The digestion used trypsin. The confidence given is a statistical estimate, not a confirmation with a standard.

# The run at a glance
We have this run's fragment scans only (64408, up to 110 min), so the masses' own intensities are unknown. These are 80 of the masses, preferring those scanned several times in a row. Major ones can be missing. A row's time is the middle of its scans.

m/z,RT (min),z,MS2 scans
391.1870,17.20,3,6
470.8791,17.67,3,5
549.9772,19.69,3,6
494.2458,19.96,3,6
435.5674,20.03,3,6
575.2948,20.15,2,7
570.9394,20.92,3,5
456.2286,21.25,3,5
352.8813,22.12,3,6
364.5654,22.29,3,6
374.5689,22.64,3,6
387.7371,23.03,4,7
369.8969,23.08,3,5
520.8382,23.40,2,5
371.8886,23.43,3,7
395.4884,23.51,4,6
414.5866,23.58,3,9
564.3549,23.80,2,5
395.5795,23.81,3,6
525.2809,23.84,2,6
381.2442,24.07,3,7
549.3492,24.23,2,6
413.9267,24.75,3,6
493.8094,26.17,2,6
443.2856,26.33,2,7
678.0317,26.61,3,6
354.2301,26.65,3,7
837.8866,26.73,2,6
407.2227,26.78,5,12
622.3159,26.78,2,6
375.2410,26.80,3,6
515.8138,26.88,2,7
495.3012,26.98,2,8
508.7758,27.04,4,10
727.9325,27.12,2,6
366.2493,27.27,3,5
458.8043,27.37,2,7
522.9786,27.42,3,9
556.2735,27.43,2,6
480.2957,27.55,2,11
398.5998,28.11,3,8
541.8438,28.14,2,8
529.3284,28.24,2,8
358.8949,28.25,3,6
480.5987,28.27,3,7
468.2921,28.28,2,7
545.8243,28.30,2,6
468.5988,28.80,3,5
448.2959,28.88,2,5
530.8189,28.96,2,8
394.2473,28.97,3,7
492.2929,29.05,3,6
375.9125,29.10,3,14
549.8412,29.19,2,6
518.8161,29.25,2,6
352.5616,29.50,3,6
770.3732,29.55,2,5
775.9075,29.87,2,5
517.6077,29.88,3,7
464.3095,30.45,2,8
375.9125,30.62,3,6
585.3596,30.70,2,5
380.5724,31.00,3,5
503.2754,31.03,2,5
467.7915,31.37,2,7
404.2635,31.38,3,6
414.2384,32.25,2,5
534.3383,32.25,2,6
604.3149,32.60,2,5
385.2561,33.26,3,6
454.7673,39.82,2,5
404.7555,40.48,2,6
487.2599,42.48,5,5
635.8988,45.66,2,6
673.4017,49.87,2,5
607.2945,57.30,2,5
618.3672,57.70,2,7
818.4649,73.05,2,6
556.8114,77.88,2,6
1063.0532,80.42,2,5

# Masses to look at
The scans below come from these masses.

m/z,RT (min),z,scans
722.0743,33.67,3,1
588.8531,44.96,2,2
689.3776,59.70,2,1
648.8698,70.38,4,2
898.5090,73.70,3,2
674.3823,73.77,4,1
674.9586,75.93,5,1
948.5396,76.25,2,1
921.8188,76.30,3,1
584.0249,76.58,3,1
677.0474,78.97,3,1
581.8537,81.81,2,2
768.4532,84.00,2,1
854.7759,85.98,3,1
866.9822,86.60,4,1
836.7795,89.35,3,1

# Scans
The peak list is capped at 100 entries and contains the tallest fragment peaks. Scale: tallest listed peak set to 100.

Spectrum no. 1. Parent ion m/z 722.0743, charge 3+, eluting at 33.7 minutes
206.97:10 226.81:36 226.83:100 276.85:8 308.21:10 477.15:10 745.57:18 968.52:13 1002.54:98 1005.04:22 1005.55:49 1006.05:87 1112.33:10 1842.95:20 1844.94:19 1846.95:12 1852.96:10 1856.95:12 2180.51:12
Ranked matches: none found

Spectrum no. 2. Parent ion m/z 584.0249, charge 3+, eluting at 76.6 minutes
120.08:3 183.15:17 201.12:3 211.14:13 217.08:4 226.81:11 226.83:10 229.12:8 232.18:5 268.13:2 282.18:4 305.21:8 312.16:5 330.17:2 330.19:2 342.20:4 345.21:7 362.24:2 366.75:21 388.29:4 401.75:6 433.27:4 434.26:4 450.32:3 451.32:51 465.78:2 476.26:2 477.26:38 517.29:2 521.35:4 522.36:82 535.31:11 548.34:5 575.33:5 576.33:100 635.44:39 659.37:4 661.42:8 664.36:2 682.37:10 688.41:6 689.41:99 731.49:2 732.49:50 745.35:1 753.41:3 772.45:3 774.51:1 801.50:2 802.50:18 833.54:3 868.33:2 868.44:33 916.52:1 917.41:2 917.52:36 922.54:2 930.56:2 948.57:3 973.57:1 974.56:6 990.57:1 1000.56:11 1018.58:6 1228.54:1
Ranked matches:
1) [TMTpro]-GDVILDTPLAK[TMTpro] 99%
Peak annotations: {"183.15": "internal PL-CO", "201.12": "internal LD-CO", "211.14": "internal PL", "217.08": "internal DT", "229.12": "internal LD", "282.18": "internal PLA", "305.21": "tag ion", "312.16": "internal LDT-H2O", "330.17": "internal LDT", "342.20": "internal ILD", "362.24": "b1", "366.75": "y4 2+", "451.32": "y1", "465.78": "y6-H2O 2+", "477.26": "b2", "522.36": "y2", "548.34": "a3", "576.33": "b3", "635.44": "y3", "661.42": "a4", "689.41": "b4", "732.49": "y4", "774.51": "a5", "802.50": "b5", "833.54": "y5", "917.52": "b6", "930.56": "y6-H2O", "948.57": "y6", "1000.56": "b7-H2O", "1018.58": "b7"}

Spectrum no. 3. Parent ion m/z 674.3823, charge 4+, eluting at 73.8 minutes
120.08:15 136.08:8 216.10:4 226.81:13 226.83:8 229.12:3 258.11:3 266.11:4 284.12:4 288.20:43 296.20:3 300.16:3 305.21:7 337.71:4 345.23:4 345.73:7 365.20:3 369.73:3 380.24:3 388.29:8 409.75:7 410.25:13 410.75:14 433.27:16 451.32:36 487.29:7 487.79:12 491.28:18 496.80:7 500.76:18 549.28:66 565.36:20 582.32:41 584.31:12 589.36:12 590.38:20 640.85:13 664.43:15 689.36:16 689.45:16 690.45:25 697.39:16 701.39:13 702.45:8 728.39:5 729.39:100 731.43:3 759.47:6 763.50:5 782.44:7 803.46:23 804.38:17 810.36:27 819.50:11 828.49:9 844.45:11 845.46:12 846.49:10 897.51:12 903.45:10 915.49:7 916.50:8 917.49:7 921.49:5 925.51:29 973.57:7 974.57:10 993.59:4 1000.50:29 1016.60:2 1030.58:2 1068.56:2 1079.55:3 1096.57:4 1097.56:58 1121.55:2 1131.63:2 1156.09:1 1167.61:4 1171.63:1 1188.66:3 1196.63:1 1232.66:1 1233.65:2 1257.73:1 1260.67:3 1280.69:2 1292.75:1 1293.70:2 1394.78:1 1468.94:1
Ranked matches:
1) [TMTpro]-QIQEINTGILIAN[Deamidated]GADMK[TMTpro]R 80%
2) anything else 20%
Peak annotations: {"305.21": "tag ion", "369.73": "y3 2+", "433.27": "b1", "491.28": "y6 2+", "584.31": "y8 2+", "640.85": "y9 2+", "697.39": "y10 2+", "782.44": "y12 2+", "803.46": "b4", "1030.58": "b6", "1079.55": "y7-NH3", "1096.57": "y7", "1131.63": "b7", "1167.61": "y8", "1171.63": "b8-NH3", "1188.66": "b8", "1280.69": "y9"}

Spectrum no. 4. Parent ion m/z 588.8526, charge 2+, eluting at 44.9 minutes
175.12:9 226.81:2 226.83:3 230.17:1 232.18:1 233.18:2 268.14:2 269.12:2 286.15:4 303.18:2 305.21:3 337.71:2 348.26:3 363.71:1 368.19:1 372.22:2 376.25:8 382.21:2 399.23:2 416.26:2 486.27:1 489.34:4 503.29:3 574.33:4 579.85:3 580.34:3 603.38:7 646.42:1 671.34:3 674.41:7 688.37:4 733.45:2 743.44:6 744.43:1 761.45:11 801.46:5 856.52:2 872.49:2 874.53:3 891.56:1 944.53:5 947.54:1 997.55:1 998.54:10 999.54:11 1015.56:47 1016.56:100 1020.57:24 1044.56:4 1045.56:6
Ranked matches:
1) [TMTpro]-AINASLQR 99%
Peak annotations: {"175.12": "y1", "286.15": "y2-NH3", "303.18": "y2", "305.21": "tag ion", "348.26": "a1", "376.25": "b1", "399.23": "y3-NH3", "416.26": "y3", "486.27": "y4-NH3", "489.34": "b2", "503.29": "y4", "574.33": "y5", "579.85": "parent-H2O 2+", "580.34": "parent-NH3 2+", "603.38": "b3", "646.42": "a4", "671.34": "y6-NH3", "674.41": "b4", "688.37": "y6", "733.45": "a5", "743.44": "b5-H2O", "744.43": "b5-NH3", "761.45": "b5", "801.46": "y7", "856.52": "b6-H2O", "874.53": "b6"}

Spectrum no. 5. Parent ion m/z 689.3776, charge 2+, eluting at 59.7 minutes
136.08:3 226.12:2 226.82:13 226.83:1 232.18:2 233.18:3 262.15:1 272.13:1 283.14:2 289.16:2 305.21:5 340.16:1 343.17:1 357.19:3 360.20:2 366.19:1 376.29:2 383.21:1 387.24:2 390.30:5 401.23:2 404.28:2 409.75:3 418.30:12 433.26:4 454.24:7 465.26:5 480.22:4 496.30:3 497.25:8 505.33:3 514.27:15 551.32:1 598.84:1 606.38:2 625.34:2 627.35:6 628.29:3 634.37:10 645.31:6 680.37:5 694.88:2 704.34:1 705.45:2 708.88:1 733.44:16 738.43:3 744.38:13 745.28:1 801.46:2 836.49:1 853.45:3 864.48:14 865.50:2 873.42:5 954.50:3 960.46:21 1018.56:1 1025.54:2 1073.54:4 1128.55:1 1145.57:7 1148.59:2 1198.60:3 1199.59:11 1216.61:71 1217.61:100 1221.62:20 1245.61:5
Ranked matches:
1) [TMTpro]-LSEVMPGAGGR 99%
Peak annotations: {"226.12": "internal PGA", "272.13": "y3-NH3", "283.14": "internal PGAG", "289.16": "y3", "305.21": "tag ion", "340.16": "internal PGAGG", "343.17": "y4-NH3", "360.20": "y4", "390.30": "a1", "418.30": "b1", "497.25": "y6-NH3", "505.33": "b2", "514.27": "y6", "606.38": "a3", "628.29": "y7-NH3", "634.37": "b3", "645.31": "y7", "680.37": "parent-H2O 2+", "705.45": "a4", "733.44": "b4", "744.38": "y8", "836.49": "a5", "864.48": "b5", "873.42": "y9", "960.46": "y10", "1018.56": "b7"}
Probably co-isolated: [TMTpro]-VM[Oxidation]IHQPLGGYQGQATDIEIHAR, charge 4, m/z 689.36; its peaks: y3 383.21, y4 496.30, b2 551.32, y5 625.34, y6 738.43, b4 801.46, y7 853.45, y8 954.50, y9 1025.54

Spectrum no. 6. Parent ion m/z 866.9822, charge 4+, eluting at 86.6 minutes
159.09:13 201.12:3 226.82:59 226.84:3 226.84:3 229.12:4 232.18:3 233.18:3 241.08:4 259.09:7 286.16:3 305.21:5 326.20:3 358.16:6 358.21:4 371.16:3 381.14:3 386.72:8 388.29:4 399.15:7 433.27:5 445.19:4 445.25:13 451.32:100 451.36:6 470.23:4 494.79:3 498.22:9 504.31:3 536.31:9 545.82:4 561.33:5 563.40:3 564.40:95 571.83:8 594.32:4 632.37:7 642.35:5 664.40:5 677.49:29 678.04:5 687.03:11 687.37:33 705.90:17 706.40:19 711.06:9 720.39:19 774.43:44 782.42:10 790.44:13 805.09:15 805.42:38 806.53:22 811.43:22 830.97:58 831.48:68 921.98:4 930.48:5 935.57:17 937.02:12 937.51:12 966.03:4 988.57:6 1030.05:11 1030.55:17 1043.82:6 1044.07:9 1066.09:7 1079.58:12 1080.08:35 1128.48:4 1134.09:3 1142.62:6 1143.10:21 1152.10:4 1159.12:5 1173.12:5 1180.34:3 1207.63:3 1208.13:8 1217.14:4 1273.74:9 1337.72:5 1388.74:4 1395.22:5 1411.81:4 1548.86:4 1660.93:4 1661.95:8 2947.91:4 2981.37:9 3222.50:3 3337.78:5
Ranked matches:
1) [TMTpro]-QAGATGVVTALHHIPN[Deamidated]GEVWSVEEILK[TMTpro] 95%
Peak annotations: {"159.09": "immonium W", "201.12": "internal VT", "229.12": "internal EV", "241.08": "internal EE-H2O", "259.09": "internal EE", "286.16": "internal VW", "305.21": "tag ion", "358.16": "internal VEE", "399.15": "internal PN[Deamidated]GE", "433.27": "b1", "445.19": "internal SVEE", "451.32": "y1", "498.22": "internal PN[Deamidated]GEV", "504.31": "b2", "561.33": "b3", "564.40": "y2", "632.37": "b4", "677.49": "y3", "687.03": "b18 3+", "705.90": "b12 2+", "706.40": "b12 2+ 13C", "774.43": "b13 2+", "790.44": "b6", "806.53": "y4", "830.97": "b14 2+", "831.48": "b14 2+ 13C", "935.57": "y5", "937.02": "b16 2+", "988.57": "b8", "1030.05": "b18 2+", "1030.55": "b18 2+ 13C", "1079.58": "b19 2+", "1207.63": "b21-NH3 2+", "1208.13": "b21-NH3 2+ 13C", "1273.74": "b11", "1660.93": "b14", "1661.95": "b14 13C"}

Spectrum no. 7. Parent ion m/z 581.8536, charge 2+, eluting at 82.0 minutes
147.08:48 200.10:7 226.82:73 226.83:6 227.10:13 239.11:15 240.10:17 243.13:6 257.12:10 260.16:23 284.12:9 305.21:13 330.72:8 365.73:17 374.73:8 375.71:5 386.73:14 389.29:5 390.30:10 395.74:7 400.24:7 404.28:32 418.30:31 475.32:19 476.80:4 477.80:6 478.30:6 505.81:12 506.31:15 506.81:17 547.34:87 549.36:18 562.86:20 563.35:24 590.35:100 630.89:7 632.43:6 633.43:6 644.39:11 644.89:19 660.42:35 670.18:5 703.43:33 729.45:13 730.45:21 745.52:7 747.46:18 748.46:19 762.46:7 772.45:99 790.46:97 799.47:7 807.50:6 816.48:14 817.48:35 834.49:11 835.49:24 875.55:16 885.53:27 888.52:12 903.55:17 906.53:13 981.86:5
Ranked matches:
1) [TMTpro]-VADISLLQ 99%
Peak annotations: {"147.08": "y1", "243.13": "y2-NH3", "260.16": "y2", "305.21": "tag ion", "404.28": "b1", "475.32": "b2", "590.35": "b3", "703.43": "b4", "772.45": "b5-H2O", "790.46": "b5", "875.55": "a6", "885.53": "b6-H2O", "903.55": "b6"}

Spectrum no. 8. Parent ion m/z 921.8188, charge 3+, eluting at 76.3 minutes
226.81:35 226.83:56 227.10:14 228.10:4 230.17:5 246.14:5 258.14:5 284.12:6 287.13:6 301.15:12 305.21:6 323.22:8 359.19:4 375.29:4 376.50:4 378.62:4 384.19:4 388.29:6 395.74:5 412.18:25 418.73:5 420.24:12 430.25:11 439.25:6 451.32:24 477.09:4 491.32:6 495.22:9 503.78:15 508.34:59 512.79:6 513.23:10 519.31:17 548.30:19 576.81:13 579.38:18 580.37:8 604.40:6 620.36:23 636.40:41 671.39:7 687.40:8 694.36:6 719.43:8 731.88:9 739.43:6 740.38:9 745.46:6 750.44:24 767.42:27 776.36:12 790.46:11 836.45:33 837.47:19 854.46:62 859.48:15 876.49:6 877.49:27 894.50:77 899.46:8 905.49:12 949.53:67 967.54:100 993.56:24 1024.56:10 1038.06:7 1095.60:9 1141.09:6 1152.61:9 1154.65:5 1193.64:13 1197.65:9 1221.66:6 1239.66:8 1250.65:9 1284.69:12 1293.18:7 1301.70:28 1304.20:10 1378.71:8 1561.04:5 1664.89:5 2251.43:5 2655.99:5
Ranked matches:
1) [TMTpro]-DVTFSLPEGQTSGFVGSNGAGK[TMTpro] 99%
Peak annotations: {"227.10": "internal PE", "284.12": "internal PEG", "287.13": "internal GQT", "305.21": "tag ion", "412.18": "internal PEGQ", "420.24": "b1", "451.32": "y1", "491.32": "a2", "508.34": "y2", "513.23": "internal PEGQT", "519.31": "b2", "579.38": "y3", "620.36": "b3", "636.40": "y4", "739.43": "a4", "750.44": "y5", "767.42": "b4", "836.45": "b5-H2O", "837.47": "y6", "854.46": "b5", "876.49": "y7-H2O", "894.50": "y7", "949.53": "b6-H2O", "967.54": "b6", "993.56": "y8", "1193.64": "b8", "1197.65": "y10", "1250.65": "b9", "1284.69": "y11", "1378.71": "b10"}

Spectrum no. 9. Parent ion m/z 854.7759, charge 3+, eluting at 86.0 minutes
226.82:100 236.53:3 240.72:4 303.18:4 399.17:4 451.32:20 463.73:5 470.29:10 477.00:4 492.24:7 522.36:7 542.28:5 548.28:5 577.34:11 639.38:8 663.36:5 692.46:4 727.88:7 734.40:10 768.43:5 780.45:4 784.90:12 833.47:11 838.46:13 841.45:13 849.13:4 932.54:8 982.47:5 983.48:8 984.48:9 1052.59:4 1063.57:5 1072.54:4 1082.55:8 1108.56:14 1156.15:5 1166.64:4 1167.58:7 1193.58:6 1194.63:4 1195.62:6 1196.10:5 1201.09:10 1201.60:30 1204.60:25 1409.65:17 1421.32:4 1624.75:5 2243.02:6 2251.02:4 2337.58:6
Ranked matches:
1) [TMTpro]-SK[TMTpro]DVDGEDNLWFELMR 99%
Peak annotations: {"470.29": "b3 2+", "548.28": "y4", "577.34": "b5 2+", "727.88": "b8 2+", "784.90": "b9 2+", "841.45": "b10 2+", "1072.54": "b13 2+", "1108.56": "y8", "1409.65": "y11"}

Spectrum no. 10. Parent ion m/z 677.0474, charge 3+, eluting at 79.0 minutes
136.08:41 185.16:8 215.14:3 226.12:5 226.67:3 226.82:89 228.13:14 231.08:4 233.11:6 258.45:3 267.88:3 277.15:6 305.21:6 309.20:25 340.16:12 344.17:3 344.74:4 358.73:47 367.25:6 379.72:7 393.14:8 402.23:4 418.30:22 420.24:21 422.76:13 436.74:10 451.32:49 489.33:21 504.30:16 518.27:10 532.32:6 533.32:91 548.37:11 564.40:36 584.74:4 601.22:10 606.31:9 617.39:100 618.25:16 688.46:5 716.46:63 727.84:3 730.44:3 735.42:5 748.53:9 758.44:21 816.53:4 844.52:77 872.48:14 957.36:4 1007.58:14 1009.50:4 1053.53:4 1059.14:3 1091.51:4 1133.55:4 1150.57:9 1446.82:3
Ranked matches:
1) [TMTpro]-DIPQNYDMALLK[TMTpro] 99%
Peak annotations: {"136.08": "immonium Y", "305.21": "tag ion", "340.16": "internal PQN", "393.14": "internal NYD", "420.24": "b1", "451.32": "y1", "533.32": "b2", "564.40": "y2", "618.25": "internal PQNYD", "730.44": "a4", "748.53": "y4", "758.44": "b4", "872.48": "b5", "1133.55": "b7-NH3", "1150.57": "b7"}

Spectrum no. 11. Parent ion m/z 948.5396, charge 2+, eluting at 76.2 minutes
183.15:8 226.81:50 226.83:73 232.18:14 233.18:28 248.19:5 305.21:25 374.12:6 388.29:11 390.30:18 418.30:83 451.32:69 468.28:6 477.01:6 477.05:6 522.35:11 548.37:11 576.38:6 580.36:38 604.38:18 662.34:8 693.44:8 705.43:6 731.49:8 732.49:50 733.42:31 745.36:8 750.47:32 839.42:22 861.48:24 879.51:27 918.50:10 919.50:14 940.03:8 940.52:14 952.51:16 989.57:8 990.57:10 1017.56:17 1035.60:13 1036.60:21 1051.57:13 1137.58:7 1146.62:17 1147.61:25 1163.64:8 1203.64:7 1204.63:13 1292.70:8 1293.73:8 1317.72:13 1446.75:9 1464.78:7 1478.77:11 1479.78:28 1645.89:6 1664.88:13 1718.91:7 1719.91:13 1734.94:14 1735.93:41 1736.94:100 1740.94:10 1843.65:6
Ranked matches:
1) [TMTpro]-LWEQGVEGIEK[TMTpro] 99%
Peak annotations: {"305.21": "tag ion", "390.30": "a1", "418.30": "b1", "451.32": "y1", "576.38": "a2", "580.36": "y2", "604.38": "b2", "693.44": "y3", "705.43": "a3", "733.42": "b3", "750.47": "y4", "861.48": "b4", "879.51": "y5", "918.50": "b5", "940.03": "parent-NH3 2+", "940.52": "parent-NH3 2+ 13C", "989.57": "a6", "990.57": "a6 13C", "1017.56": "b6", "1035.60": "y7", "1146.62": "b7", "1163.64": "y8", "1203.64": "b8", "1292.70": "y9", "1478.77": "y10"}

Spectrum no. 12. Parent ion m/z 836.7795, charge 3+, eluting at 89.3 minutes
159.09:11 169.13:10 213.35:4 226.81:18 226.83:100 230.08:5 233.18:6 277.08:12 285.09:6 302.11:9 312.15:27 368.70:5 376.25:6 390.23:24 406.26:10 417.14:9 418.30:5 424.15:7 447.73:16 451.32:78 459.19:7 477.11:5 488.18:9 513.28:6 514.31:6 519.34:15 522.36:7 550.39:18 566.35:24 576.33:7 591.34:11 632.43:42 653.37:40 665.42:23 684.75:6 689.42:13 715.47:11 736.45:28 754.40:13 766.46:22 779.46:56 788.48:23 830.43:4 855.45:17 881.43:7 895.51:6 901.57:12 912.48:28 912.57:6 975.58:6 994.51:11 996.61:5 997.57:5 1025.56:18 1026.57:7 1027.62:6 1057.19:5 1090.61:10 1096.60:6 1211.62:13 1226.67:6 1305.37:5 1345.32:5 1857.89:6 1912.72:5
Ranked matches:
1) [TMTpro]-AQSYTGLADWDFIADVK[TMTpro] 99%
Peak annotations: {"159.09": "immonium W", "376.25": "b1", "451.32": "y1", "488.18": "internal ADWD", "550.39": "y2", "591.34": "b3", "665.42": "y3", "736.45": "y4", "754.40": "b4", "855.45": "b5", "912.48": "b6", "994.51": "y15-NH3 2+", "996.61": "y6", "997.57": "a7", "1025.56": "b7", "1096.60": "b8", "1211.62": "b9"}
Probably co-isolated: [TMTpro]-TIIM[Oxidation]PVDVFEM[Oxidation]ELSDK[TMTpro], charge 3, m/z 836.45; its peaks: b2 519.34, y2 566.35, b3 632.43, y3 653.37, y4 766.46, b4 779.46, y5 895.51, b6 975.58, b7 1090.61

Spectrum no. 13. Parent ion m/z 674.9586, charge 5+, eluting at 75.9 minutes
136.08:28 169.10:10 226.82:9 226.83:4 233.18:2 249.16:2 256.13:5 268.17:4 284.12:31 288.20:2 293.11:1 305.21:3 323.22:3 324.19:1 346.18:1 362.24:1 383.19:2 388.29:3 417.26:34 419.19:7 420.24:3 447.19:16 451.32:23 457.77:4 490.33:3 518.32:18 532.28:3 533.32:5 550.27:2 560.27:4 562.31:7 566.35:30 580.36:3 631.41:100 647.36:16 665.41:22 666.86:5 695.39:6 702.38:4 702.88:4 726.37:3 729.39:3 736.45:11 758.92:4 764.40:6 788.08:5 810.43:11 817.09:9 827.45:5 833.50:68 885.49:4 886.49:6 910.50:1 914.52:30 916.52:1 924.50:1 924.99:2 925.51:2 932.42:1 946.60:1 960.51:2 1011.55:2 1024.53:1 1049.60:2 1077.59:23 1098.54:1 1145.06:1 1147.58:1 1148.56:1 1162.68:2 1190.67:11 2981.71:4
Ranked matches:
1) [TMTpro]-DINYLSALEEAGHHIAPAARDEAGNK[TMTpro] 90%
Peak annotations: {"136.08": "immonium Y", "305.21": "tag ion", "420.24": "b1", "451.32": "y1", "533.32": "b2", "647.36": "b3", "666.86": "y10 2+", "702.38": "y11 2+", "702.88": "y11 2+ 13C", "726.37": "y18 3+", "758.92": "y12 2+", "810.43": "b4", "827.45": "y13 2+", "924.50": "y15 2+", "924.99": "y15 2+ 13C", "1024.53": "y17 2+"}
Probably co-isolated: [TMTpro]-GGVIPGEYIPAVDK[TMTpro], charge 3, m/z 675.06; its peaks: b3 518.32, y2 566.35, b4 631.41, y3 665.41, y4 736.45, y5 833.50, b7 914.52, b8 1077.59, b9 1190.67

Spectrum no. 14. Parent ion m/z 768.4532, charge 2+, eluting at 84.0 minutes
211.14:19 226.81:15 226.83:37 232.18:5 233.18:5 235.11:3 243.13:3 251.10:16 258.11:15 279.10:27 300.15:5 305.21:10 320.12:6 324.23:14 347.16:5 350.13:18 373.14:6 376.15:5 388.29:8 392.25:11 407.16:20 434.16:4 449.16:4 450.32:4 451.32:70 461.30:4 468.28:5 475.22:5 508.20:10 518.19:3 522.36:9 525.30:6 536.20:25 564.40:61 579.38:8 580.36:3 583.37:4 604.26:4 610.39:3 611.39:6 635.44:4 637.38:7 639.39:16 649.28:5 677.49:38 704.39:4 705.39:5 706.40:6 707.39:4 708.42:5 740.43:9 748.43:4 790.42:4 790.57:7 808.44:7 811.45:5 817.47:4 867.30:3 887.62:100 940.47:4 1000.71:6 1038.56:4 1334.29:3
Ranked matches:
1) DYAGEIPLILK[TMTpro] 99%
Peak annotations: {"211.14": "internal IP", "235.11": "internal YA", "243.13": "internal EI", "251.10": "a2", "258.11": "internal AGE", "279.10": "b2", "300.15": "internal GEI", "305.21": "tag ion", "324.23": "internal IPL", "350.13": "b3", "407.16": "b4", "451.32": "y1", "508.20": "a5", "518.19": "b5-H2O", "536.20": "b5", "564.40": "y2", "649.28": "b6", "677.49": "y3", "790.57": "y4", "887.62": "y5", "1000.71": "y6"}

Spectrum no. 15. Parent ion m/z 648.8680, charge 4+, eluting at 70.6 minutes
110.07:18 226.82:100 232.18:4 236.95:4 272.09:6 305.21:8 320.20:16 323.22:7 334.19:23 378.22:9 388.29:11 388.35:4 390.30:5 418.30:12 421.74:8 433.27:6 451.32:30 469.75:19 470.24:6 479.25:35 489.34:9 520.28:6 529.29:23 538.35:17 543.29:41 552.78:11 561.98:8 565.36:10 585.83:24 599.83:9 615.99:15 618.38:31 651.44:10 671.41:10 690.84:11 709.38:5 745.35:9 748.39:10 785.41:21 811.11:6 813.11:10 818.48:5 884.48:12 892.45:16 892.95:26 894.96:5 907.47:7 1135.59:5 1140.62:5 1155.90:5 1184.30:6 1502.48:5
Ranked matches:
1) [TMTpro]-LAEHSDFFK[TMTpro]EELSK[TMTpro] 99%
Peak annotations: {"110.07": "immonium H", "305.21": "tag ion", "378.22": "b4 2+", "390.30": "a1", "418.30": "b1", "421.74": "b5 2+", "451.32": "y1", "470.24": "b6-H2O 2+", "479.25": "b6 2+", "489.34": "b2", "538.35": "y2", "552.78": "b7 2+", "561.98": "b9 3+", "618.38": "b3", "651.44": "y3", "671.41": "y6 2+", "818.48": "y8 2+"}

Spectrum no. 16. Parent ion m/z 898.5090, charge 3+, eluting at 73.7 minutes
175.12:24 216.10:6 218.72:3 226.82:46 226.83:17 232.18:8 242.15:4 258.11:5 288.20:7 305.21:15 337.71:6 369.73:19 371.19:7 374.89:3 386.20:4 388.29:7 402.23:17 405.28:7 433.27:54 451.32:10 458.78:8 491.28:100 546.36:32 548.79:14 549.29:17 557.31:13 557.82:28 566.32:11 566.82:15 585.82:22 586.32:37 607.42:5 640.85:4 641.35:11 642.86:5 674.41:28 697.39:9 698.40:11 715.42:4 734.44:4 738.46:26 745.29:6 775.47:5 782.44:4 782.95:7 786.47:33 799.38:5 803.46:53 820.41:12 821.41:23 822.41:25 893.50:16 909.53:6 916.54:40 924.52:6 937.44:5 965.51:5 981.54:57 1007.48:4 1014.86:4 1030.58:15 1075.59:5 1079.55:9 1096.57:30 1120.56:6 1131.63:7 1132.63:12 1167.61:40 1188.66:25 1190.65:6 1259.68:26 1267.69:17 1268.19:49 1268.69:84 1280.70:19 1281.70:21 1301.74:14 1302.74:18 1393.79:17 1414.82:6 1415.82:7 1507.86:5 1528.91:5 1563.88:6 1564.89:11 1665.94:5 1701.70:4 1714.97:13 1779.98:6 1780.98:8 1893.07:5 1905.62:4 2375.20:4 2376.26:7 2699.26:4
Ranked matches:
1) [TMTpro]-QIQEINTGILIANGADMK[TMTpro]R 99%
Peak annotations: {"175.12": "y1", "305.21": "tag ion", "369.73": "y3 2+", "371.19": "internal IQE", "386.20": "internal INTG", "405.28": "a1", "433.27": "b1", "491.28": "y6 2+", "546.36": "b2", "607.42": "y2", "674.41": "b3", "738.46": "y3", "775.47": "a4", "803.46": "b4", "916.54": "b5", "924.52": "y5", "981.54": "y6", "1030.58": "b6", "1131.63": "b7", "1188.66": "b8", "1301.74": "b9", "1302.74": "b9 13C", "1414.82": "b10", "1415.82": "b10 13C"}

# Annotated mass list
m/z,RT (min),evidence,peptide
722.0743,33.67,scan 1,no label
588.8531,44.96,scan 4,[TMTpro]-AINASLQR
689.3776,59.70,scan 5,[TMTpro]-LSEVMPGAGGR
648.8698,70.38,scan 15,[TMTpro]-LAEHSDFFK[TMTpro]EELSK[TMTpro]
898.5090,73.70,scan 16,[TMTpro]-QIQEINTGILIANGADMK[TMTpro]R
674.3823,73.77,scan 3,[TMTpro]-QIQEINTGILIAN[Deamidated]GADMK[TMTpro]R (uncertain)
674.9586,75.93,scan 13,[TMTpro]-DINYLSALEEAGHHIAPAARDEAGNK[TMTpro]
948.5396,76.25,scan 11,[TMTpro]-LWEQGVEGIEK[TMTpro]
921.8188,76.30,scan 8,[TMTpro]-DVTFSLPEGQTSGFVGSNGAGK[TMTpro]
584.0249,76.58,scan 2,[TMTpro]-GDVILDTPLAK[TMTpro]
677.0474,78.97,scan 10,[TMTpro]-DIPQNYDMALLK[TMTpro]
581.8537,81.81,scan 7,[TMTpro]-VADISLLQ
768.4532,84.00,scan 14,DYAGEIPLILK[TMTpro]
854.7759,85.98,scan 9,[TMTpro]-SK[TMTpro]DVDGEDNLWFELMR
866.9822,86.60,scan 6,[TMTpro]-QAGATGVVTALHHIPN[Deamidated]GEVWSVEEILK[TMTpro]
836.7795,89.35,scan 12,[TMTpro]-AQSYTGLADWDFIADVK[TMTpro]